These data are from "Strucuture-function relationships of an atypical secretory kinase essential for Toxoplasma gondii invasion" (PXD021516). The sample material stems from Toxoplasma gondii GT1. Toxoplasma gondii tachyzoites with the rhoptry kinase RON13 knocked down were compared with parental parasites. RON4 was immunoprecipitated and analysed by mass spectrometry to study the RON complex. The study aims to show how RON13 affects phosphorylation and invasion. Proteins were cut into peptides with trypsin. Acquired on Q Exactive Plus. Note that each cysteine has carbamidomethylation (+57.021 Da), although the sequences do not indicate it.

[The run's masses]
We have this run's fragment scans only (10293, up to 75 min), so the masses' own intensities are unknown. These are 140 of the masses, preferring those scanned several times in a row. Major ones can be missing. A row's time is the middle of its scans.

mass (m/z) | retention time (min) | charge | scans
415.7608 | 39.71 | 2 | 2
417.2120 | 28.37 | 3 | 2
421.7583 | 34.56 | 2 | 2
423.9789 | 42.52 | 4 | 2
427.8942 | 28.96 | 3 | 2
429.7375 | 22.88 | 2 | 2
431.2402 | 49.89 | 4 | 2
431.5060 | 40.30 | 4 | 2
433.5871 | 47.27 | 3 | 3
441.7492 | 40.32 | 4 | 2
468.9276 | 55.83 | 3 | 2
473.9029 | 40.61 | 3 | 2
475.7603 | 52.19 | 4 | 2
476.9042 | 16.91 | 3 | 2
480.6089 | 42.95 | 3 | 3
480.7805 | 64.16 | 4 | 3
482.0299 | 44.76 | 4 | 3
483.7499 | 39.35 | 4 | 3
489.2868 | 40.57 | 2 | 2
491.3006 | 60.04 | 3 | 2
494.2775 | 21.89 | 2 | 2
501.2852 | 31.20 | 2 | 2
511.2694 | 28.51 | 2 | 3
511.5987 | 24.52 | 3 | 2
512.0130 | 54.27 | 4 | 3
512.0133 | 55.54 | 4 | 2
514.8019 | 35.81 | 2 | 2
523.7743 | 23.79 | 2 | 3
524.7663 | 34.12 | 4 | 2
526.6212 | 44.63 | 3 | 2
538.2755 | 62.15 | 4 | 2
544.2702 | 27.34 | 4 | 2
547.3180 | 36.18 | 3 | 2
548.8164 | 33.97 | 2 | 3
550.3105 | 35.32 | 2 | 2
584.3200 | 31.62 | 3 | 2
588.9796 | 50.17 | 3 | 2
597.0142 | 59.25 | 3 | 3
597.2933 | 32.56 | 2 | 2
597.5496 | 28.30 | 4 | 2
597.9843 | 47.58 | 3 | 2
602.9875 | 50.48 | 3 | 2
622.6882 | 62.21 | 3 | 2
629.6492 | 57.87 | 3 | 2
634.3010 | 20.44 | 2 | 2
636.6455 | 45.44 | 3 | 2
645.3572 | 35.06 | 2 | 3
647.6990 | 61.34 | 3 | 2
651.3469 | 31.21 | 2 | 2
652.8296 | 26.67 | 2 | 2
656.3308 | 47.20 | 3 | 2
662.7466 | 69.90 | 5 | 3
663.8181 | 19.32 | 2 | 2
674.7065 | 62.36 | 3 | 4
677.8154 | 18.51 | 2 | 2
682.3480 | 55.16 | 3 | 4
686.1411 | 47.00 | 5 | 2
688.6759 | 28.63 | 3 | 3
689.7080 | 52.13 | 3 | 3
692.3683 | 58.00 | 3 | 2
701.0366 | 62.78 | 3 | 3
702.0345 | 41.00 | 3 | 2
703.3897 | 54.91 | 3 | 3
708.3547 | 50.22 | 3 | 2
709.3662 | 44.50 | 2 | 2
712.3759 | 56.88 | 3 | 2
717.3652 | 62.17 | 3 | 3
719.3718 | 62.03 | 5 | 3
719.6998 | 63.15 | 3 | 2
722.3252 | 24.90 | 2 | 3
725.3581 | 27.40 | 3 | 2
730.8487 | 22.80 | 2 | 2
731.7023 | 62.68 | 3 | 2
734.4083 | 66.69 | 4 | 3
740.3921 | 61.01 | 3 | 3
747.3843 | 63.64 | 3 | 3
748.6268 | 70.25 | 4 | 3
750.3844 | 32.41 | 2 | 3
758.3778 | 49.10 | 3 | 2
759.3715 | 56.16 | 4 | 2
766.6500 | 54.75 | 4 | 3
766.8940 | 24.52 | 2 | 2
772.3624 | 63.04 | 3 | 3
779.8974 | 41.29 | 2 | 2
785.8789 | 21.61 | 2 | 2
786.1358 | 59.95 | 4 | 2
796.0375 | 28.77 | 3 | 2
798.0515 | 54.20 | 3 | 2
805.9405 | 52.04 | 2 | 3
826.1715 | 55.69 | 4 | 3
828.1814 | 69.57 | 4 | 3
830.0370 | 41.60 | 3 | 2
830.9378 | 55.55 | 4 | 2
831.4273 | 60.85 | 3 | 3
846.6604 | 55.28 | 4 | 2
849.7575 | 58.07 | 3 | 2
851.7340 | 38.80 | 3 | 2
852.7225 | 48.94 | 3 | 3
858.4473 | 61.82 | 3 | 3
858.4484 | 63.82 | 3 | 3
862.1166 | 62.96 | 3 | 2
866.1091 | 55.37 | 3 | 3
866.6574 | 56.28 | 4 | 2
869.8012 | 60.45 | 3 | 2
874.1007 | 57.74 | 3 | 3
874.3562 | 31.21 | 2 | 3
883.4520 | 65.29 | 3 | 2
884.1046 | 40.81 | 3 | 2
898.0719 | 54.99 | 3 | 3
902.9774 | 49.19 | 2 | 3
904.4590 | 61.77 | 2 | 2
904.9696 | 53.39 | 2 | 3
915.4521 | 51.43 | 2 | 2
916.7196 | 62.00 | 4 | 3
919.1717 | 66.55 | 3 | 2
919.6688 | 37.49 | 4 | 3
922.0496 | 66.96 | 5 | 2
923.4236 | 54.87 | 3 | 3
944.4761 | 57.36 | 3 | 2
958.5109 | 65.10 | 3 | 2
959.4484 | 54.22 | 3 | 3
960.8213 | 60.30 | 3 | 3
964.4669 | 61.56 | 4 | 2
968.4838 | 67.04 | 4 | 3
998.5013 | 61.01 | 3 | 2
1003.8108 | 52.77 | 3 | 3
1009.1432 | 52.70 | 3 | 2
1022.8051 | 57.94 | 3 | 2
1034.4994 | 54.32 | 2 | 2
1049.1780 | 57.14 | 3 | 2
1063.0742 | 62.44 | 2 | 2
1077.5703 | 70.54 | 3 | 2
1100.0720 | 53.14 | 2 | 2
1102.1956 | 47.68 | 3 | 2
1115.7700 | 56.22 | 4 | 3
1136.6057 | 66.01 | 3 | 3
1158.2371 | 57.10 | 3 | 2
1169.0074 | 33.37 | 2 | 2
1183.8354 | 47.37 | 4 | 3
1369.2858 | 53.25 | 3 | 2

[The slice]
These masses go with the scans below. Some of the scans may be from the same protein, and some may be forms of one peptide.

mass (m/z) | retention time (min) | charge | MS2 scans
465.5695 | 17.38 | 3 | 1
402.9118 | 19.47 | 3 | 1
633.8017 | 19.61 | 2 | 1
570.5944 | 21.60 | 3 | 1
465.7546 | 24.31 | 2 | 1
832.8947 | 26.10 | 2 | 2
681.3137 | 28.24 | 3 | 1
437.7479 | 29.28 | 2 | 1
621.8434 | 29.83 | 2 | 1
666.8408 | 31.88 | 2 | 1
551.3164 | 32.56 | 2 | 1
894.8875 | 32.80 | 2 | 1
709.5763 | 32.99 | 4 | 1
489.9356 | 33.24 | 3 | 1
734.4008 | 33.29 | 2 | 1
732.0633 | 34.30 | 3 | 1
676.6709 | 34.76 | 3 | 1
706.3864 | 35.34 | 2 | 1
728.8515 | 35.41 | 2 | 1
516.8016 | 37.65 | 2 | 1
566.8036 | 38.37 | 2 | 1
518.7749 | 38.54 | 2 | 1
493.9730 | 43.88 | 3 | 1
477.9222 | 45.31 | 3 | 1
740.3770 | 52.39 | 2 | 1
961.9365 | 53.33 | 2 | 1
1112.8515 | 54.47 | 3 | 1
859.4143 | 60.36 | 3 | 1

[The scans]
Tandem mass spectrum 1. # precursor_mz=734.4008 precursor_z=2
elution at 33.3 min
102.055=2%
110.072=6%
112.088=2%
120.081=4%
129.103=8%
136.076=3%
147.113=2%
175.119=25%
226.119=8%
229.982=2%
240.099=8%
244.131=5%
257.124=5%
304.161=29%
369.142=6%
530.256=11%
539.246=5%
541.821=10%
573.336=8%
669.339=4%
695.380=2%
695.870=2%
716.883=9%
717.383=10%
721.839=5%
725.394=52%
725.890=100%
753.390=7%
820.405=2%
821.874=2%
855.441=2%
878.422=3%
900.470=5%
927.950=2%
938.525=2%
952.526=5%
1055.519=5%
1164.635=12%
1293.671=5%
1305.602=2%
Assigned peaks: y1 (175.12), y2 (304.16), y4 (530.26), y9++ (541.82), b2 (257.12), b10 (1164.64), b11 (1293.67), y8-NH3 (952.53), b2-NH3 (240.10), b3-NH3 (369.14), b5-NH3 (539.25), precursor-H2O++ (725.39), precursor-NH3++ (725.89), imm. E (102.06), imm. R-NH3 (112.09)
Proposed sequence: QQELGLLRPEER
Probability correct: 90%
Other candidates: n/a
From: Toxofilin (TGGT1_214080, A0A125YQJ5)

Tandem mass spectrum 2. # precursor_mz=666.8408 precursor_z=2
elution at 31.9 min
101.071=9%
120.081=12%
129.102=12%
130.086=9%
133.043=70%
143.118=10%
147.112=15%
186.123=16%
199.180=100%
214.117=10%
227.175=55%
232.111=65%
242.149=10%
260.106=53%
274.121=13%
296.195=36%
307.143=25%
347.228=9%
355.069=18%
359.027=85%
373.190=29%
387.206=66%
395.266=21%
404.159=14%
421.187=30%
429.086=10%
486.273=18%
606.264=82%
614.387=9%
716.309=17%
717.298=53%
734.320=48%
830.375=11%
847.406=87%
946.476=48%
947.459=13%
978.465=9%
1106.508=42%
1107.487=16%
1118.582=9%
Assigned peaks: y1 (147.11), y2 (307.14), y3 (421.19), y5 (606.26), y6 (734.32), y7 (847.41), y8 (946.48), y9 (1106.51), b2 (227.18), b3 (387.21), b4 (486.27), y1-H2O (129.10), y1-NH3 (130.09), y3-NH3 (404.16), y6-NH3 (717.30), y7-NH3 (830.38), a2 (199.18), internal-CV-CO (232.11), internal-IQ (242.15), internal-CV (260.11), internal-LC (274.12), internal-LCV (373.19), imm. Q (101.07), imm. C(cam) (133.04)
Proposed sequence: LLCVIQGQNCK
Probability correct: 99%
Other candidates: n/a
From: Uncharacterized protein (TGGT1_211030, A0A125YG58)

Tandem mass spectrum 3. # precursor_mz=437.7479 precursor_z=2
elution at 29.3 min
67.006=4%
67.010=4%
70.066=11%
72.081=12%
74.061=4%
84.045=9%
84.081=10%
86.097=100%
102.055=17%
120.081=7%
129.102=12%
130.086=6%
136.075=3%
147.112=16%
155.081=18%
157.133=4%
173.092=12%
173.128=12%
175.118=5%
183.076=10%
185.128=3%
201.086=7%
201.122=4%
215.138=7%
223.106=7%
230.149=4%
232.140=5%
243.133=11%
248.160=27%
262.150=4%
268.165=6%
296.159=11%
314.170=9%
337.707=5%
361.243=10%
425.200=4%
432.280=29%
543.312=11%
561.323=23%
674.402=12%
Assigned peaks: y1 (147.11), y2 (248.16), y3 (361.24), y4 (432.28), y5 (561.32), y6 (674.40), y6++ (337.71), b2 (201.09), b3 (314.17), y1-H2O (129.10), y1-NH3 (130.09), y2-H2O (230.15), y5-H2O (543.31), b2-H2O (183.08), b3-H2O (296.16), b4-H2O (425.20), a1 (102.06), a2 (173.09), internal-AL-CO (157.13), internal-AL (185.13), internal-LT (215.14), internal-LE (243.13), imm. T (74.06), imm. E-H2O (84.05), imm. K-NH3 (84.08), imm. L/I (86.10)
Proposed sequence: EALEALTK
Probability correct: 99%
Other candidates: n/a
From: Proteasome subunit alpha type (TGGT1_216450, S7VUL7)

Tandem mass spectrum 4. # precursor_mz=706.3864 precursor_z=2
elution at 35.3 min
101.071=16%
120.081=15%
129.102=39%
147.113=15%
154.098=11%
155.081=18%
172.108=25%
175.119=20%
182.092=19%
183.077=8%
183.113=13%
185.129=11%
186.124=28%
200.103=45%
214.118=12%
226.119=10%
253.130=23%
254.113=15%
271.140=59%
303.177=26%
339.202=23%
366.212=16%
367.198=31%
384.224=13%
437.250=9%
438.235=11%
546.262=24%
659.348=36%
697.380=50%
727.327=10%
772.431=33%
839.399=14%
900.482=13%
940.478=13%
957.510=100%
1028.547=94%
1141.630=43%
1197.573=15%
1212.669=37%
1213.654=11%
Assigned peaks: y1 (175.12), y2 (303.18), y4 (546.26), y5 (659.35), y6 (772.43), y7 (900.48), y8 (957.51), y9 (1028.55), y10 (1141.63), y11 (1212.67), b2 (200.10), b3 (271.14), b4 (384.22), y8-NH3 (940.48), b2-H2O (182.09), b2-NH3 (183.08), b3-H2O (253.13), b3-NH3 (254.11), b4-H2O (366.21), b4-NH3 (367.20), b5-H2O (437.25), b5-NH3 (438.24), a1 (101.07), a2 (172.11), precursor-H2O++ (697.38), internal-AL (185.13)
Proposed sequence: QAALAGQILNEQR
Probability correct: 99%
Other candidates: n/a
From: Toxofilin (TGGT1_214080, A0A125YQJ5)

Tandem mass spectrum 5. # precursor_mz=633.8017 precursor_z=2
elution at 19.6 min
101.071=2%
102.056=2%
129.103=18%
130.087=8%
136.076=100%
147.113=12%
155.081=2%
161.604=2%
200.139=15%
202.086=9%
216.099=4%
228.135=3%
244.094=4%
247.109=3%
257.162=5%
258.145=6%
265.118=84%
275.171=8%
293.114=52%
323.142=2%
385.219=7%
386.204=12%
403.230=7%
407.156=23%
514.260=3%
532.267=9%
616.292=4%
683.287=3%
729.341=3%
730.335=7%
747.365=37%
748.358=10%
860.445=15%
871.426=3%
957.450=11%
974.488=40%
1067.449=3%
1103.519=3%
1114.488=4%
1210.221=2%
Assigned peaks: y1 (147.11), y2 (275.17), y3 (403.23), y4 (532.27), y6 (747.37), y7 (860.45), y8 (974.49), b2 (293.11), b3 (407.16), y1-H2O (129.10), y1-NH3 (130.09), y2-H2O (257.16), y2-NH3 (258.15), y3-H2O (385.22), y3-NH3 (386.20), y4-H2O (514.26), y5-NH3 (616.29), y6-NH3 (730.34), a2 (265.12), internal-NL-CO (200.14), internal-NT (216.10), internal-NL (228.14), internal-EN (244.09), imm. Q (101.07), imm. E (102.06), imm. Y (136.08)
Proposed sequence: YENLNTEQQK
Probability correct: 99%
Other candidates: n/a
From: Toxofilin (TGGT1_214080, A0A125YQJ5)

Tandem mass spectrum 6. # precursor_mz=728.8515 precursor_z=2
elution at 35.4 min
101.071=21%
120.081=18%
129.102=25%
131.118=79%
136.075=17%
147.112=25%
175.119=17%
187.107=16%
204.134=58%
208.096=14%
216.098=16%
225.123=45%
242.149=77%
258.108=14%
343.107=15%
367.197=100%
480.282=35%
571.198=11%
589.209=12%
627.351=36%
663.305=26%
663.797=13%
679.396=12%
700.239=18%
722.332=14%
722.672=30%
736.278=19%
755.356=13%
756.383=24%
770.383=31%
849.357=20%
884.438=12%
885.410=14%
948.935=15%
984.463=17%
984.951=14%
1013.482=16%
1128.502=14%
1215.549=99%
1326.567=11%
Assigned peaks: y1 (147.11), y2 (204.13), y3 (367.20), y4 (480.28), y5 (627.35), y6 (756.38), y7 (884.44), y8 (1013.48), y9 (1128.50), y10 (1215.55), b2 (242.15), y1-H2O (129.10), y2-NH3 (187.11), y11-NH3 (1326.57), y11-H2O++ (663.31), y11-NH3++ (663.80), b2-NH3 (225.12), internal-QS (216.10), internal-EQ (258.11), imm. Q (101.07), imm. F (120.08), imm. Y (136.08)
Proposed sequence: IQSDEQEFIYGK
Probability correct: 99%
Other candidates: n/a
From: Uncharacterized protein (TGGT1_211030, A0A125YG58)

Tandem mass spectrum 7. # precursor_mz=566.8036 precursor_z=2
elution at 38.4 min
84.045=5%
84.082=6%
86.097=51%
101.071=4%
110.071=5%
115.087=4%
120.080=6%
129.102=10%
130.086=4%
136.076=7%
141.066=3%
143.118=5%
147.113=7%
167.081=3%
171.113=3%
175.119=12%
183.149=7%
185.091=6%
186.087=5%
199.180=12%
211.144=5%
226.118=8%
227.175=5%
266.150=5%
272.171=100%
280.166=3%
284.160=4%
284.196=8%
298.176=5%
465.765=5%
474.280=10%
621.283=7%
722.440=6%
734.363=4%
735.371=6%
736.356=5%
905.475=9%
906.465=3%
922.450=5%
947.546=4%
Assigned peaks: y1 (175.12), y2 (272.17), y6 (736.36), y8 (922.45), b2 (211.14), b3 (298.18), b3-H2O (280.17), a2 (183.15), internal-PS-H2O (167.08), internal-PS (185.09), internal-PSV-H2O (266.15), internal-PSV (284.16), imm. L/I (86.10), imm. F (120.08)
Proposed sequence: LPSVTFTDPR
Probability correct: 50%
Other candidates: IPSVTFTDPR (confidence 50%)
The sequence fits with Ile and with Leu.
From: Rhoptry kinase family protein ROP11 (Incomplete catalytic triad) (TGGT1_227810, S7W5X8)

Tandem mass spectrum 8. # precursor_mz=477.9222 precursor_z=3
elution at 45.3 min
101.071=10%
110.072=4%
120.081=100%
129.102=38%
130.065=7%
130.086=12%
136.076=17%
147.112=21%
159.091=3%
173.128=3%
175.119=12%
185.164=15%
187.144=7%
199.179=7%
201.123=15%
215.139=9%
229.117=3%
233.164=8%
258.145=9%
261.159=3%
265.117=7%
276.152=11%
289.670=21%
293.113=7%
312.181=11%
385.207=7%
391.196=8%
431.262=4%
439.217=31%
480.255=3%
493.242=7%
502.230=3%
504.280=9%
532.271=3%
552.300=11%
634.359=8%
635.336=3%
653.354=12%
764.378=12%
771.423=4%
Assigned peaks: y1 (147.11), y2 (276.15), y3 (439.22), y4 (552.30), y5 (653.35), b3 (391.20), b4 (504.28), y1-H2O (129.10), y1-NH3 (130.09), y2-H2O (258.15), y5-H2O (635.34), y6-NH3 (764.38), internal-TI-CO (187.14), internal-DI-CO (201.12), internal-TI (215.14), internal-DI (229.12), internal-IF-CO (233.16), internal-IF (261.16), internal-YE-CO (265.12), internal-YE (293.11), imm. Q (101.07), imm. F (120.08), imm. Y (136.08)
Proposed sequence: FKDIFQTIYEK
Probability correct: 99%
Other candidates: n/a
From: isocitrate dehydrogenase (NADP(+)) (TGGT1_266760, A0A125YV84)

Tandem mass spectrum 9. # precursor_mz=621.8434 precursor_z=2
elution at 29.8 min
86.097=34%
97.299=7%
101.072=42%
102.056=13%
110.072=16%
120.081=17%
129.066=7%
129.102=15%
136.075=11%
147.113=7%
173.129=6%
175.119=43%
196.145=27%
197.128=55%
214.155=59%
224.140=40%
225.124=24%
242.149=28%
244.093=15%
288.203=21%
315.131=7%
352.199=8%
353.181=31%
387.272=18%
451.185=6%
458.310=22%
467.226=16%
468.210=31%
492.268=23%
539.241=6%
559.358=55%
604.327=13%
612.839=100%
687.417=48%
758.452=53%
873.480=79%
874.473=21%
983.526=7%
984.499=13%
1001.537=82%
Assigned peaks: y1 (175.12), y2 (288.20), y3 (387.27), y4 (458.31), y5 (559.36), y6 (687.42), y7 (758.45), y8 (873.48), y9 (1001.54), b2 (242.15), y9-H2O (983.53), y9-H2O++ (492.27), b2-H2O (224.14), b2-NH3 (225.12), b3-H2O (352.20), b3-NH3 (353.18), b4-H2O (467.23), b4-NH3 (468.21), b5-NH3 (539.24), a1 (101.07), a2 (214.16), precursor-H2O++ (612.84), internal-QD (244.09), internal-QDA (315.13), imm. L/I (86.10)
Proposed sequence: QLQDAQTAVLR
Probability correct: 99%
Other candidates: n/a
From: Uncharacterized protein (TGGT1_294790, A0A125YPS7)

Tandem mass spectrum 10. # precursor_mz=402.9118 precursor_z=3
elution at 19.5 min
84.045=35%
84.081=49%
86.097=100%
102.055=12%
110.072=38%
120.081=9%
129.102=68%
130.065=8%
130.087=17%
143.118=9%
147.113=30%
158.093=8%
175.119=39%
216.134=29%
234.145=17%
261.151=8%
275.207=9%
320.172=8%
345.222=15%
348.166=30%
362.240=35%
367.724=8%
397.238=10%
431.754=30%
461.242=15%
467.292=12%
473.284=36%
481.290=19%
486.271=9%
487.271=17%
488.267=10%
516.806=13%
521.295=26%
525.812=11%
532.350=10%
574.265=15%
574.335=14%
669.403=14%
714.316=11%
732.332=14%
Assigned peaks: y1 (175.12), y3 (345.22), y4 (473.28), y6 (669.40), y9++ (525.81), b6++ (367.72), b7++ (431.75), b8++ (481.29), b9++ (516.81), y1-NH3 (158.09), b4-NH3 (521.30), b4-NH3++ (261.15), precursor-NH3+++ (397.24), imm. Q-NH3 (84.05)
Proposed sequence: RRPQPVQVAR
Probability correct: 99%
Other candidates: n/a
From: Rhoptry kinase family protein ROP11 (Incomplete catalytic triad) (TGGT1_227810, S7W5X8)

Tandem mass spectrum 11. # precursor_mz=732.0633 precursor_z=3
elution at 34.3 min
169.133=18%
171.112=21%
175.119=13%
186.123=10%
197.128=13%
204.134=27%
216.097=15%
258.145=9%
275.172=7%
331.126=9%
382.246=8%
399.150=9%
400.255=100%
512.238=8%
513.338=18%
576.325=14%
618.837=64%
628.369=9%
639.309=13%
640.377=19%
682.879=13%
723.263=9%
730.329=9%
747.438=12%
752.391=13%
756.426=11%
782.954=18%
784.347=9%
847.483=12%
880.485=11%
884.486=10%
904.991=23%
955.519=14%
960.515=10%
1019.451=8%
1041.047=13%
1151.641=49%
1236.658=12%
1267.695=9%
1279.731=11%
Assigned peaks: y2 (204.13), y4 (400.26), y5 (513.34), y6 (628.37), y7 (756.43), y8 (884.49), y9 (955.52), y11 (1151.64), y11++ (576.33), y12 (1279.73), y12++ (640.38), y14++ (747.44), y15++ (782.95), y16++ (847.48), y17++ (904.99), y20++ (1041.05), b2 (171.11), b3 (258.15), y2-H2O (186.12), y4-H2O (382.25), y18-NH3++ (960.52), b8-H2O (784.35), internal-PV-CO (169.13), internal-PV (197.13), internal-SQ (216.10), internal-SQD (331.13), internal-PVAQQD (639.31)
Proposed sequence: LGSQDEATIKPVAQQDIPVGK
Probability correct: 99%
Other candidates: n/a
From: Rhoptry neck protein RON10 (TGGT1_261750, A0A125YWP1)

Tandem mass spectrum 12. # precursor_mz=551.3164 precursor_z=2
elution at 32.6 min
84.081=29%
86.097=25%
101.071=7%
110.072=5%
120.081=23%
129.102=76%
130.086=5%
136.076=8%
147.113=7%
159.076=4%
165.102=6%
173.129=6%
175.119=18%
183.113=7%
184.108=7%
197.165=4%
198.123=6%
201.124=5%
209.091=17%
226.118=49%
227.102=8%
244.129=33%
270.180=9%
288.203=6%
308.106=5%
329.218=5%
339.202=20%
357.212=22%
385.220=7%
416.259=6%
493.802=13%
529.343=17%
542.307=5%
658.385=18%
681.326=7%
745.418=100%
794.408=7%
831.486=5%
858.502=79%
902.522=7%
Assigned peaks: y1 (175.12), y2 (288.20), y5 (529.34), y6 (658.39), y7 (745.42), b3 (357.21), b3-H2O (339.20), a3 (329.22), precursor-H2O++ (542.31), imm. K-NH3 (84.08), imm. L/I (86.10)
Proposed sequence: KEVSEVAALR
Probability correct: 99%
Other candidates: n/a
From: Uncharacterized protein (TGGT1_285480, S7W2Y6)

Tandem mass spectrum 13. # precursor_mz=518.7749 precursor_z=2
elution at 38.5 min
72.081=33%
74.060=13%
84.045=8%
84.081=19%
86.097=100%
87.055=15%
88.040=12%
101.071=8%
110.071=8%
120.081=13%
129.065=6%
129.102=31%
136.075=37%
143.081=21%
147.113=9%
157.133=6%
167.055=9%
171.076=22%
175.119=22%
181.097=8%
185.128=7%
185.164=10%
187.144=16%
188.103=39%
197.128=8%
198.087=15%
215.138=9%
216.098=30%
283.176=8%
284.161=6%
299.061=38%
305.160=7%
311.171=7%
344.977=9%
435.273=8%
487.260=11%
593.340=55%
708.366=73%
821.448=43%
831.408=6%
Assigned peaks: y1 (175.12), y3 (435.27), y5 (593.34), y6 (708.37), y7 (821.45), b2 (216.10), y2-NH3 (305.16), b2-H2O (198.09), b3-H2O (311.17), a1 (87.06), a2 (188.10), internal-TL-CO (187.14), internal-TL-H2O (197.13), internal-TL (215.14), imm. T (74.06), imm. L/I (86.10), imm. D (88.04), imm. F (120.08)
Proposed sequence: NTLDGTIFR
Probability correct: 99%
Other candidates: n/a
From: isocitrate dehydrogenase (NADP(+)) (TGGT1_266760, A0A125YV84)

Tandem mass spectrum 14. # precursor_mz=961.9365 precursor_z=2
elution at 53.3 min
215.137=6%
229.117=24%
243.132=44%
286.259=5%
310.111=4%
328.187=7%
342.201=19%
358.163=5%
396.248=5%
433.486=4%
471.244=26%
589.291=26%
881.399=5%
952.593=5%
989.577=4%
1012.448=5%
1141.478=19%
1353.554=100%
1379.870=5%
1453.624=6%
Assigned peaks: y4 (589.29), y6 (881.40), y8 (1141.48), y10 (1353.55), b2 (243.13), b3 (342.20), b4 (471.24), a2 (215.14), internal-EV (229.12), internal-VEV (328.19), internal-EVE (358.16)
Proposed sequence: LEVEVPDEMYEPWMR
Probability correct: 99%
Other candidates: n/a
From: Uncharacterized protein (TGGT1_211030, A0A125YG58)

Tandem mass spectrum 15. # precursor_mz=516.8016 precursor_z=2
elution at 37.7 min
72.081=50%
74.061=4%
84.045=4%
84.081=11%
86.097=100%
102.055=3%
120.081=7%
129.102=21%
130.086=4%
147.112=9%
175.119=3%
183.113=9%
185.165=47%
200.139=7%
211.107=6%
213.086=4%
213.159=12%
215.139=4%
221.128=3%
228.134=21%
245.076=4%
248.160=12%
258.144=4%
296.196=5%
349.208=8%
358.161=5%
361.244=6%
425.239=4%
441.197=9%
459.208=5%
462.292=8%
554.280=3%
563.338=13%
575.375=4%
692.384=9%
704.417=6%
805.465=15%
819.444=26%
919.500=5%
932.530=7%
Assigned peaks: y1 (147.11), y2 (248.16), y3 (349.21), y4 (462.29), y5 (563.34), y6 (692.38), y7 (805.47), y8 (919.50), b2 (228.13), y1-H2O (129.10), y1-NH3 (130.09), b2-NH3 (211.11), b5-NH3 (554.28), a2 (200.14), internal-TL (215.14), imm. T (74.06), imm. E-H2O (84.05), imm. K-NH3 (84.08), imm. L/I (86.10), imm. E (102.06)
Proposed sequence: LNLETLTTK
Probability correct: 99%
Other candidates: n/a
From: Proteasome subunit alpha type (TGGT1_216450, S7VUL7)

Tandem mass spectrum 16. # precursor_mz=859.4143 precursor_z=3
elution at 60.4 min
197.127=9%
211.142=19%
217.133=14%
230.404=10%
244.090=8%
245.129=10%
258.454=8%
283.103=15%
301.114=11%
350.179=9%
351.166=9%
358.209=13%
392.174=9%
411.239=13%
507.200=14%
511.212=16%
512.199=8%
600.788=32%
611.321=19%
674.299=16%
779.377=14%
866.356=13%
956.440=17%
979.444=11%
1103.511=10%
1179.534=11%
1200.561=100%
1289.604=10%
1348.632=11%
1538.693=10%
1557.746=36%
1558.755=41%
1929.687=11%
Assigned peaks: y3 (411.24), y5 (611.32), y8 (956.44), y9 (1103.51), y10 (1200.56), y10++ (600.79), y13 (1557.75), y13++ (779.38), b2 (244.09), b3 (301.11), b3-H2O (283.10), b5-H2O (511.21), b5-NH3 (512.20), internal-VP (197.13), internal-PL (211.14), internal-FP-CO (217.13), internal-FP (245.13), internal-PLF (358.21), y13 iso1 (1558.76)
Proposed sequence: ENGIDYLDVPLFPFTEDAEHVR
Probability correct: 90%
Other candidates: n/a
From: Rhoptry neck protein RON10 (TGGT1_261750, A0A125YWP1)

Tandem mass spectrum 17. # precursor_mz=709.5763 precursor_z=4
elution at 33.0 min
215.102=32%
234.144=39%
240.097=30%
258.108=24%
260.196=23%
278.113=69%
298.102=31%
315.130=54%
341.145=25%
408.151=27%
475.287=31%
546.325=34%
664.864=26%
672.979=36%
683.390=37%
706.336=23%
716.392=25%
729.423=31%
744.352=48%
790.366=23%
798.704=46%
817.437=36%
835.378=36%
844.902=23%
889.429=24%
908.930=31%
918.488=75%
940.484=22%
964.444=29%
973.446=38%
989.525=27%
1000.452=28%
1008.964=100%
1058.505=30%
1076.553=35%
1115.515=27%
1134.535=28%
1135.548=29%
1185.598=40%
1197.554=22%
Assigned peaks: y2 (260.20), y4 (475.29), y5 (546.33), y6 (683.39), y8 (940.48), y15++ (908.93), y16++ (973.45), y17++ (1008.96), y17+++ (672.98), y18++ (1058.51), y19++ (1115.52), b3 (315.13), y16-H2O++ (964.44), y17-NH3++ (1000.45), b3-NH3 (298.10)
Proposed sequence: ANEQYNVAEEDKNFNEEQHASQLK
Probability correct: 90%
Other candidates: n/a
From: Toxofilin (TGGT1_214080, A0A125YQJ5)

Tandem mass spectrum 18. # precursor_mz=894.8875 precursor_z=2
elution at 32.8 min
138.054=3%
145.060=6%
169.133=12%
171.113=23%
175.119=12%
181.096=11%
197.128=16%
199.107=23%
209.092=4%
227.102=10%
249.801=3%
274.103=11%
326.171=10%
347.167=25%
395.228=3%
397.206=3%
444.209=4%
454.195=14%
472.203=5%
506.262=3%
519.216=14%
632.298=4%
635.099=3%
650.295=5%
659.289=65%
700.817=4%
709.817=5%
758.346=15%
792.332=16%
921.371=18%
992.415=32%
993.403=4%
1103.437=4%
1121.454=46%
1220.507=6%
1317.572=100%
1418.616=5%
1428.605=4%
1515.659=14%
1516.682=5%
Assigned peaks: y1 (175.12), y3 (347.17), y5 (519.22), y6 (632.30), y7 (792.33), y8 (921.37), y9 (992.42), y10 (1121.45), y11 (1220.51), y12 (1317.57), y12++ (659.29), y13 (1418.62), y13++ (709.82), y14 (1515.66), y14++ (758.35), b2 (145.06), b3 (274.10), b5 (472.20), y10-H2O (1103.44), b5-H2O (454.20), a5 (444.21), internal-PV-CO (169.13), internal-LG (171.11), internal-PT-H2O (181.10), internal-PV (197.13), internal-PT (199.11), internal-EP-H2O (209.09), internal-EP (227.10), internal-PVE (326.17), internal-PTPV (395.23), internal-PVEA (397.21)
Proposed sequence: SGEPTPVEAECLGDGDR
Probability correct: 99%
Other candidates: n/a
From: Rhoptry neck protein RON10 (TGGT1_261750, A0A125YWP1)

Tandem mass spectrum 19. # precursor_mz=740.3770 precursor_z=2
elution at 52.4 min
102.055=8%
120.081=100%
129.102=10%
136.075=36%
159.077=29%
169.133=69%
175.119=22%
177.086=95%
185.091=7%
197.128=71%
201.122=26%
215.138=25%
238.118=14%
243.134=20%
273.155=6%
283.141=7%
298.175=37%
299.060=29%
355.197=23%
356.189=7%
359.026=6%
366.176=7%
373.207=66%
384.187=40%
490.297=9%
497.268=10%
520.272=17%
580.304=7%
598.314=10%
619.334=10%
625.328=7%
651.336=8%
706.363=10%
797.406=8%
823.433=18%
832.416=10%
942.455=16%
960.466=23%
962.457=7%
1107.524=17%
Assigned peaks: y2 (177.09), y4 (373.21), y5 (520.27), b5 (384.19), b7 (625.33), b9 (797.41), b10 (960.47), y2-H2O (159.08), y4-H2O (355.20), b5-H2O (366.18), a5 (356.19), internal-PV-CO (169.13), internal-PS (185.09), internal-PV (197.13), internal-VT (201.12), internal-LT (215.14), internal-PVT (298.18), internal-PSAQL (497.27), internal-PSAQLT (598.31), imm. F (120.08), imm. Y (136.08)
Proposed sequence: GAPSAQLTAYFPVTG
Probability correct: 90%
Other candidates: n/a
From: Rhoptry kinase family protein ROP11 (Incomplete catalytic triad) (TGGT1_227810, S7W5X8)

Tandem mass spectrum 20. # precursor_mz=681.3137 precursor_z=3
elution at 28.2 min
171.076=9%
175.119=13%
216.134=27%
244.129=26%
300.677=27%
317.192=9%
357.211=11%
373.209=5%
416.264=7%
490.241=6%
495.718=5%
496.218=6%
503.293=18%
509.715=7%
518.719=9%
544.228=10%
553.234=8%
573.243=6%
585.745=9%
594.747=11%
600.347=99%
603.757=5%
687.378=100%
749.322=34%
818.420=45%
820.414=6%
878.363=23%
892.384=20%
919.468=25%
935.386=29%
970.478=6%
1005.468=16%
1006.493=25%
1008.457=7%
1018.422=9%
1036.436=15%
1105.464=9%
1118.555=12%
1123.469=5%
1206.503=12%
Assigned peaks: y1 (175.12), y3 (317.19), y4 (416.26), y5 (503.29), y6 (600.35), y6++ (300.68), y7 (687.38), y8 (818.42), y9 (919.47), y10 (1006.49), b4 (490.24), b7 (749.32), b8 (878.36), b9 (935.39), b10 (1036.44), b10++ (518.72), b11 (1123.47), b10-H2O (1018.42), b10-H2O++ (509.72), b11-H2O (1105.46), b11-H2O++ (553.23), b12-H2O (1206.50), b12-H2O++ (603.76)
Proposed sequence: GRFESGDEGTSTMSPSVAAR
Probability correct: 99%
Other candidates: n/a
From: Toxofilin (TGGT1_214080, A0A125YQJ5)

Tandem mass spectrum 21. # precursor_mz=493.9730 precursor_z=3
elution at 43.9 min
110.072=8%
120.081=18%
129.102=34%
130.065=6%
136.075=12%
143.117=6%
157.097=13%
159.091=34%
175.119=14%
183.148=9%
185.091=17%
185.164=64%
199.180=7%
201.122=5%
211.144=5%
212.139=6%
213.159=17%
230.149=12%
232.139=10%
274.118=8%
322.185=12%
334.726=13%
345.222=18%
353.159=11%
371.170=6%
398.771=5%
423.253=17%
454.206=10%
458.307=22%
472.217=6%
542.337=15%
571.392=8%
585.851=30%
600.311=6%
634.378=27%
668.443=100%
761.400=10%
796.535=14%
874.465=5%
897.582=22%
Assigned peaks: y1 (175.12), y2 (232.14), y3 (345.22), y4 (458.31), y5 (571.39), y6 (668.44), y6++ (334.73), y7 (796.54), y7++ (398.77), y8 (897.58), y9++ (542.34), y10++ (585.85), y11++ (634.38), y11+++ (423.25), b2 (213.16), a2 (185.16), internal-PS-CO (157.10), internal-PI-CO (183.15), internal-PS (185.09), internal-PI (211.14), internal-TK-H2O (212.14), internal-TK (230.15), internal-SW (274.12), internal-PSW-H2O (353.16), internal-PSW (371.17), internal-PSWT (472.22), internal-PSWTK (600.31), imm. W (159.09)
Proposed sequence: LVPSWTKPIIIGR
Probability correct: 99%
Other candidates: n/a
From: isocitrate dehydrogenase (NADP(+)) (TGGT1_266760, A0A125YV84)

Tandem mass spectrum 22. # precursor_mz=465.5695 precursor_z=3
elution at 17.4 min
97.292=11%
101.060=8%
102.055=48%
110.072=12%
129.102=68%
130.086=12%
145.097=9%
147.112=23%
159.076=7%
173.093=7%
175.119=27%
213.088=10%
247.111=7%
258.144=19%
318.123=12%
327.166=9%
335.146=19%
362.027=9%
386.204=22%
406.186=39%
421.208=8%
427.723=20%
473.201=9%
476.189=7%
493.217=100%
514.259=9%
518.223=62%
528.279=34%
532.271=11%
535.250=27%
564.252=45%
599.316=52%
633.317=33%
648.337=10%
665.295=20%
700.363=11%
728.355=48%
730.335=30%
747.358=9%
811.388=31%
Compared with scan 5, this peptide measures about 128.10 Da heavier. Shared peaks include that scan's y1, y4 and y6. Moved by the same mass: that scan's b2 to 421.21 (b3 here), b3 to 535.25 (b4 here).
Assigned peaks: y1 (147.11), y4 (532.27), y5 (633.32), y6 (747.36), b3 (421.21), b4 (535.25), b5 (648.34), y1-H2O (129.10), y1-NH3 (130.09), y2-NH3 (258.14), y3-NH3 (386.20), y4-H2O (514.26), y6-NH3 (730.34), b4-NH3 (518.22), internal-NTEQ (473.20), imm. E (102.06)
Proposed sequence: KYENLNTEQQK
Probability correct: 99%
Other candidates: n/a
From: Toxofilin (TGGT1_214080, A0A125YQJ5)

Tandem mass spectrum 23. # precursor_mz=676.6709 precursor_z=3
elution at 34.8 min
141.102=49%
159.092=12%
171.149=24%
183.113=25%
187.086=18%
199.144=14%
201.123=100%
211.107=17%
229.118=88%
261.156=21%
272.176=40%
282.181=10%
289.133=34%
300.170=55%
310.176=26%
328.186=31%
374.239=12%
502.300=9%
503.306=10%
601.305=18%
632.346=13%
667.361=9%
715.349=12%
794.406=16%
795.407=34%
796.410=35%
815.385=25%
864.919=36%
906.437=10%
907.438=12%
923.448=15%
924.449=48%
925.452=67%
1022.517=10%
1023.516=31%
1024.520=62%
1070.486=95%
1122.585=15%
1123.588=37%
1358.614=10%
Assigned peaks: y5 (601.31), y6 (715.35), y9 (1070.49), y11 (1358.61), y14++ (815.39), y15++ (864.92), b2 (300.17), a2 (272.18), imm. W (159.09)
Proposed sequence: LWVGTICKPEENPNTNR
Probability correct: 90%
Other candidates: n/a
From: Uncharacterized protein (TGGT1_211030, A0A125YG58)
Likely co-fragmented peptide: EVVVEYEQLNK/2 at m/z 675.35, with b2 (229.12), y2 (261.16), b3 (328.19), y3 (374.24), y4 (502.30), y6 (794.41), y7 (923.45), y8 (1022.52)

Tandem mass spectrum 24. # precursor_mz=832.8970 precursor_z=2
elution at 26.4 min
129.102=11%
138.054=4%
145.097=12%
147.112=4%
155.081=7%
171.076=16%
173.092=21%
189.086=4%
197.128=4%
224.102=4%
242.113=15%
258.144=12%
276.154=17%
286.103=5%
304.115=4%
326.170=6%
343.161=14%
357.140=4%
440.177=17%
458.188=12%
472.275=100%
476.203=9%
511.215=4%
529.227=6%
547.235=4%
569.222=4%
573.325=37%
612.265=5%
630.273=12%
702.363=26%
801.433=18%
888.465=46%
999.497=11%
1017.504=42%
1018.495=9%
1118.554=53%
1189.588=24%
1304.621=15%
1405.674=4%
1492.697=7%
Assigned peaks: y1 (147.11), y2 (276.15), y4 (472.28), y5 (573.33), y6 (702.36), y7 (801.43), y8 (888.47), y9 (1017.50), y10 (1118.55), y11 (1189.59), y12 (1304.62), y13 (1405.67), y14 (1492.70), b2 (173.09), b5 (476.20), b6 (547.24), y1-H2O (129.10), y2-H2O (258.14), y9-H2O (999.50), b2-H2O (155.08), b3-H2O (242.11), b4-H2O (343.16), b5-H2O (458.19), b6-H2O (529.23), b7-H2O (630.27), a2 (145.10), internal-TS-H2O (171.08), internal-TS (189.09), internal-PV (197.13), internal-STD-H2O (286.10), internal-STD (304.12), internal-PVE (326.17)
Proposed sequence: ATSTDATESVETPVEK
Probability correct: 99%
Other candidates: n/a
From: Rhoptry neck protein RON10 (TGGT1_261750, A0A125YWP1)

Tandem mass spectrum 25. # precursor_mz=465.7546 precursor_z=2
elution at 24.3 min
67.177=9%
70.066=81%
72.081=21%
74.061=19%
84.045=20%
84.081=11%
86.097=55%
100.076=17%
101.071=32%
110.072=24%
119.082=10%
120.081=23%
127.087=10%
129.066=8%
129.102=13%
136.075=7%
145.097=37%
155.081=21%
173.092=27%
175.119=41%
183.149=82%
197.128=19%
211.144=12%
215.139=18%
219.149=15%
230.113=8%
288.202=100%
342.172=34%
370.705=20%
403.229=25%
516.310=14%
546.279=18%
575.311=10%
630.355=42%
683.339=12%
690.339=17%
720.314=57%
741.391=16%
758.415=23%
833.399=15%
Assigned peaks: y1 (175.12), y2 (288.20), y3 (403.23), y4 (516.31), y5 (630.36), y6 (758.42), b2 (173.09), y6-NH3 (741.39), y6-H2O++ (370.71), b2-H2O (155.08), a2 (145.10), internal-TQ (230.11), imm. T (74.06), imm. Q-NH3 (84.05), imm. L/I (86.10), imm. Q (101.07)
Proposed sequence: ATQNLDLR
Probability correct: 99%
Other candidates: n/a
From: Toxofilin (TGGT1_214080, A0A125YQJ5)

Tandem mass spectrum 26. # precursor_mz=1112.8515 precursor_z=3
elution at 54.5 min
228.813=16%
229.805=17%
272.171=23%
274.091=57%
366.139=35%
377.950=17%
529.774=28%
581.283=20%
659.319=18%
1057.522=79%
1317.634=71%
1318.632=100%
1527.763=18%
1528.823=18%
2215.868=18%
Assigned peaks: y2 (272.17), y8 (1057.52), y10 (1317.63), y10++ (659.32), y12 (1527.76), y10 iso1 (1318.63)
Proposed sequence: YSQQNASLLEGESDTADPLPYPTCQWLPR
Probability correct: 60%
Other candidates: n/a
From: Rhoptry neck protein RON10 (TGGT1_261750, A0A125YWP1), if the peptide is right

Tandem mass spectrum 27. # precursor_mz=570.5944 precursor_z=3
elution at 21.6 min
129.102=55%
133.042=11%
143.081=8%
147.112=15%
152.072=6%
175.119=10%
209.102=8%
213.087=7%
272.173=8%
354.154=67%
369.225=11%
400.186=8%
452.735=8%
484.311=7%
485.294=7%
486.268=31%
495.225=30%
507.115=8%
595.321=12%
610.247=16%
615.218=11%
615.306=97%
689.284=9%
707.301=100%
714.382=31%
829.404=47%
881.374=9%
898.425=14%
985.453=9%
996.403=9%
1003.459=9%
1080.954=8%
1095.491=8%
Assigned peaks: y1 (147.11), y4 (495.23), y5 (610.25), y6 (707.30), y6++ (354.15), y8 (881.37), y9 (996.40), b4 (486.27), b5 (615.31), b6 (714.38), b7 (829.40), b9 (1003.46), y1-H2O (129.10), y6-H2O (689.28), b8-H2O (898.43), b9-H2O (985.45), internal-PD (213.09), imm. C(cam) (133.04)
Proposed sequence: RLSEEVDSSPDSTCK
Probability correct: 99%
Other candidates: n/a
From: Uncharacterized protein (TGGT1_211030, A0A125YG58)

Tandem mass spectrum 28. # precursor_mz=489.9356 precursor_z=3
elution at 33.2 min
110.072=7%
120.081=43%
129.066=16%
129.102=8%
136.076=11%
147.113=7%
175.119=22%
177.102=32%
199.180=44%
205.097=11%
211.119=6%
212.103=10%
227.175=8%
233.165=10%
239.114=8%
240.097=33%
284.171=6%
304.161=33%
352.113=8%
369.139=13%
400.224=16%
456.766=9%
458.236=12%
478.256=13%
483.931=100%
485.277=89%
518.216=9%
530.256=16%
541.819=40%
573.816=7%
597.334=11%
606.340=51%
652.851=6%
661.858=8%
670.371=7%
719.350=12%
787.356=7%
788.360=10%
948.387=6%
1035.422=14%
Same neutral mass as scan 1, in a different charge state and at about the same time. The peaks in common include scan 1's y1, y2, y4 and y9++.
Assigned peaks: y1 (175.12), y2 (304.16), y4 (530.26), y6++ (400.22), y7++ (456.77), y8++ (485.28), y9++ (541.82), y10++ (606.34), y11++ (670.37), y10-H2O++ (597.33), y11-NH3++ (661.86), b2-H2O (239.11), b2-NH3 (240.10), b3-NH3 (369.14), b10-H2O++ (573.82), precursor-H2O+++ (483.93), internal-LL-CO (199.18), internal-LL (227.18)
Proposed sequence: QQELGLLRPEER
Probability correct: 99%
Other candidates: n/a
From: Toxofilin (TGGT1_214080, A0A125YQJ5)

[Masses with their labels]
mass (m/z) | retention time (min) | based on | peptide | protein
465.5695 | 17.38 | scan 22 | KYENLNTEQQK | Toxofilin (A0A125YQJ5)
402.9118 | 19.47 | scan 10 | RRPQPVQVAR | Rhoptry kinase family protein ROP11 (Incomplete catalytic triad) (S7W5X8)
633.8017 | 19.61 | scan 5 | YENLNTEQQK | Toxofilin (A0A125YQJ5)
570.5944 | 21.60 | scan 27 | RLSEEVDSSPDSTCK | Uncharacterized protein (A0A125YG58)
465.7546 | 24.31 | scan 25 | ATQNLDLR | Toxofilin (A0A125YQJ5)
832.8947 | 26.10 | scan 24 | ATSTDATESVETPVEK | Rhoptry neck protein RON10 (A0A125YWP1)
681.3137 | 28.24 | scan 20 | GRFESGDEGTSTMSPSVAAR | Toxofilin (A0A125YQJ5)
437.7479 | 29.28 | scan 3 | EALEALTK | Proteasome subunit alpha type (S7VUL7)
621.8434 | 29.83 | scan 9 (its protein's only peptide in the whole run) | QLQDAQTAVLR | Uncharacterized protein (A0A125YPS7) (rests on one peptide)
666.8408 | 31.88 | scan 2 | LLCVIQGQNCK | Uncharacterized protein (A0A125YG58)
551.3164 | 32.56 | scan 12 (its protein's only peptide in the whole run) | KEVSEVAALR | Uncharacterized protein (S7W2Y6) (rests on one peptide)
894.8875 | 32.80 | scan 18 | SGEPTPVEAECLGDGDR | Rhoptry neck protein RON10 (A0A125YWP1)
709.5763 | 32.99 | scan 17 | ANEQYNVAEEDKNFNEEQHASQLK | Toxofilin (A0A125YQJ5)
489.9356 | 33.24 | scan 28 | QQELGLLRPEER | Toxofilin (A0A125YQJ5)
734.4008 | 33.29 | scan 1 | QQELGLLRPEER | Toxofilin (A0A125YQJ5)
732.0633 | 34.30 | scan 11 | LGSQDEATIKPVAQQDIPVGK | Rhoptry neck protein RON10 (A0A125YWP1)
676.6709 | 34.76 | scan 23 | LWVGTICKPEENPNTNR | Uncharacterized protein (A0A125YG58)
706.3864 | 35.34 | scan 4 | QAALAGQILNEQR | Toxofilin (A0A125YQJ5)
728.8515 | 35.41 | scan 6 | IQSDEQEFIYGK | Uncharacterized protein (A0A125YG58)
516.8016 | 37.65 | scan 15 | LNLETLTTK | Proteasome subunit alpha type (S7VUL7)
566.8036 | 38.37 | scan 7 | LPSVTFTDPR (I or L uncertain) | Rhoptry kinase family protein ROP11 (Incomplete catalytic triad) (S7W5X8)
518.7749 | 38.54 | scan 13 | NTLDGTIFR | isocitrate dehydrogenase (NADP(+)) (A0A125YV84)
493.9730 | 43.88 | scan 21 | LVPSWTKPIIIGR | isocitrate dehydrogenase (NADP(+)) (A0A125YV84)
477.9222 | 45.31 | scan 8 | FKDIFQTIYEK | isocitrate dehydrogenase (NADP(+)) (A0A125YV84)
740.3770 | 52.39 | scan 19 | GAPSAQLTAYFPVTG | Rhoptry kinase family protein ROP11 (Incomplete catalytic triad) (S7W5X8)
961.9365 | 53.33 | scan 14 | LEVEVPDEMYEPWMR | Uncharacterized protein (A0A125YG58)
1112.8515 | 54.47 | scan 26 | YSQQNASLLEGESDTADPLPYPTCQWLPR (uncertain) | Rhoptry neck protein RON10 (A0A125YWP1), if the peptide is right
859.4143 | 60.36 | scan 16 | ENGIDYLDVPLFPFTEDAEHVR | Rhoptry neck protein RON10 (A0A125YWP1)

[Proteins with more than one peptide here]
- Scans 1, 4, 5, 17, 20, 22, 25 and 28: 7 peptides of Toxofilin (TGGT1_214080, A0A125YQJ5). These scans cover residues 49-80, 118-136, 184-196 and 214-237 of its 245 residues.
- Scans 2, 6, 14, 23 and 27: 5 peptides of Uncharacterized protein (TGGT1_211030, A0A125YG58). These scans cover residues 68-122 and 156-170 of its 191 residues.
- Scans 3 and 15: 2 peptides of Proteasome subunit alpha type (TGGT1_216450, S7VUL7). These scans cover residues 189-205 of its 260 residues.
- Scans 7, 10 and 19: 3 peptides of Rhoptry kinase family protein ROP11 (Incomplete catalytic triad) (TGGT1_227810, S7W5X8). These scans cover residues 108-117, 399-408 and 512-526 of its 526 residues.
- Scans 8, 13 and 21: 3 peptides of isocitrate dehydrogenase (NADP(+)) (TGGT1_266760, A0A125YV84). These scans cover residues 279-287, 298-310 and 400-410 of its 594 residues.
- Scans 11, 16, 18 and 24: 4 peptides of Rhoptry neck protein RON10 (TGGT1_261750, A0A125YWP1). These scans cover residues 376-392, 560-581 and 695-731 of its 835 residues. Scan 26 may belong here too.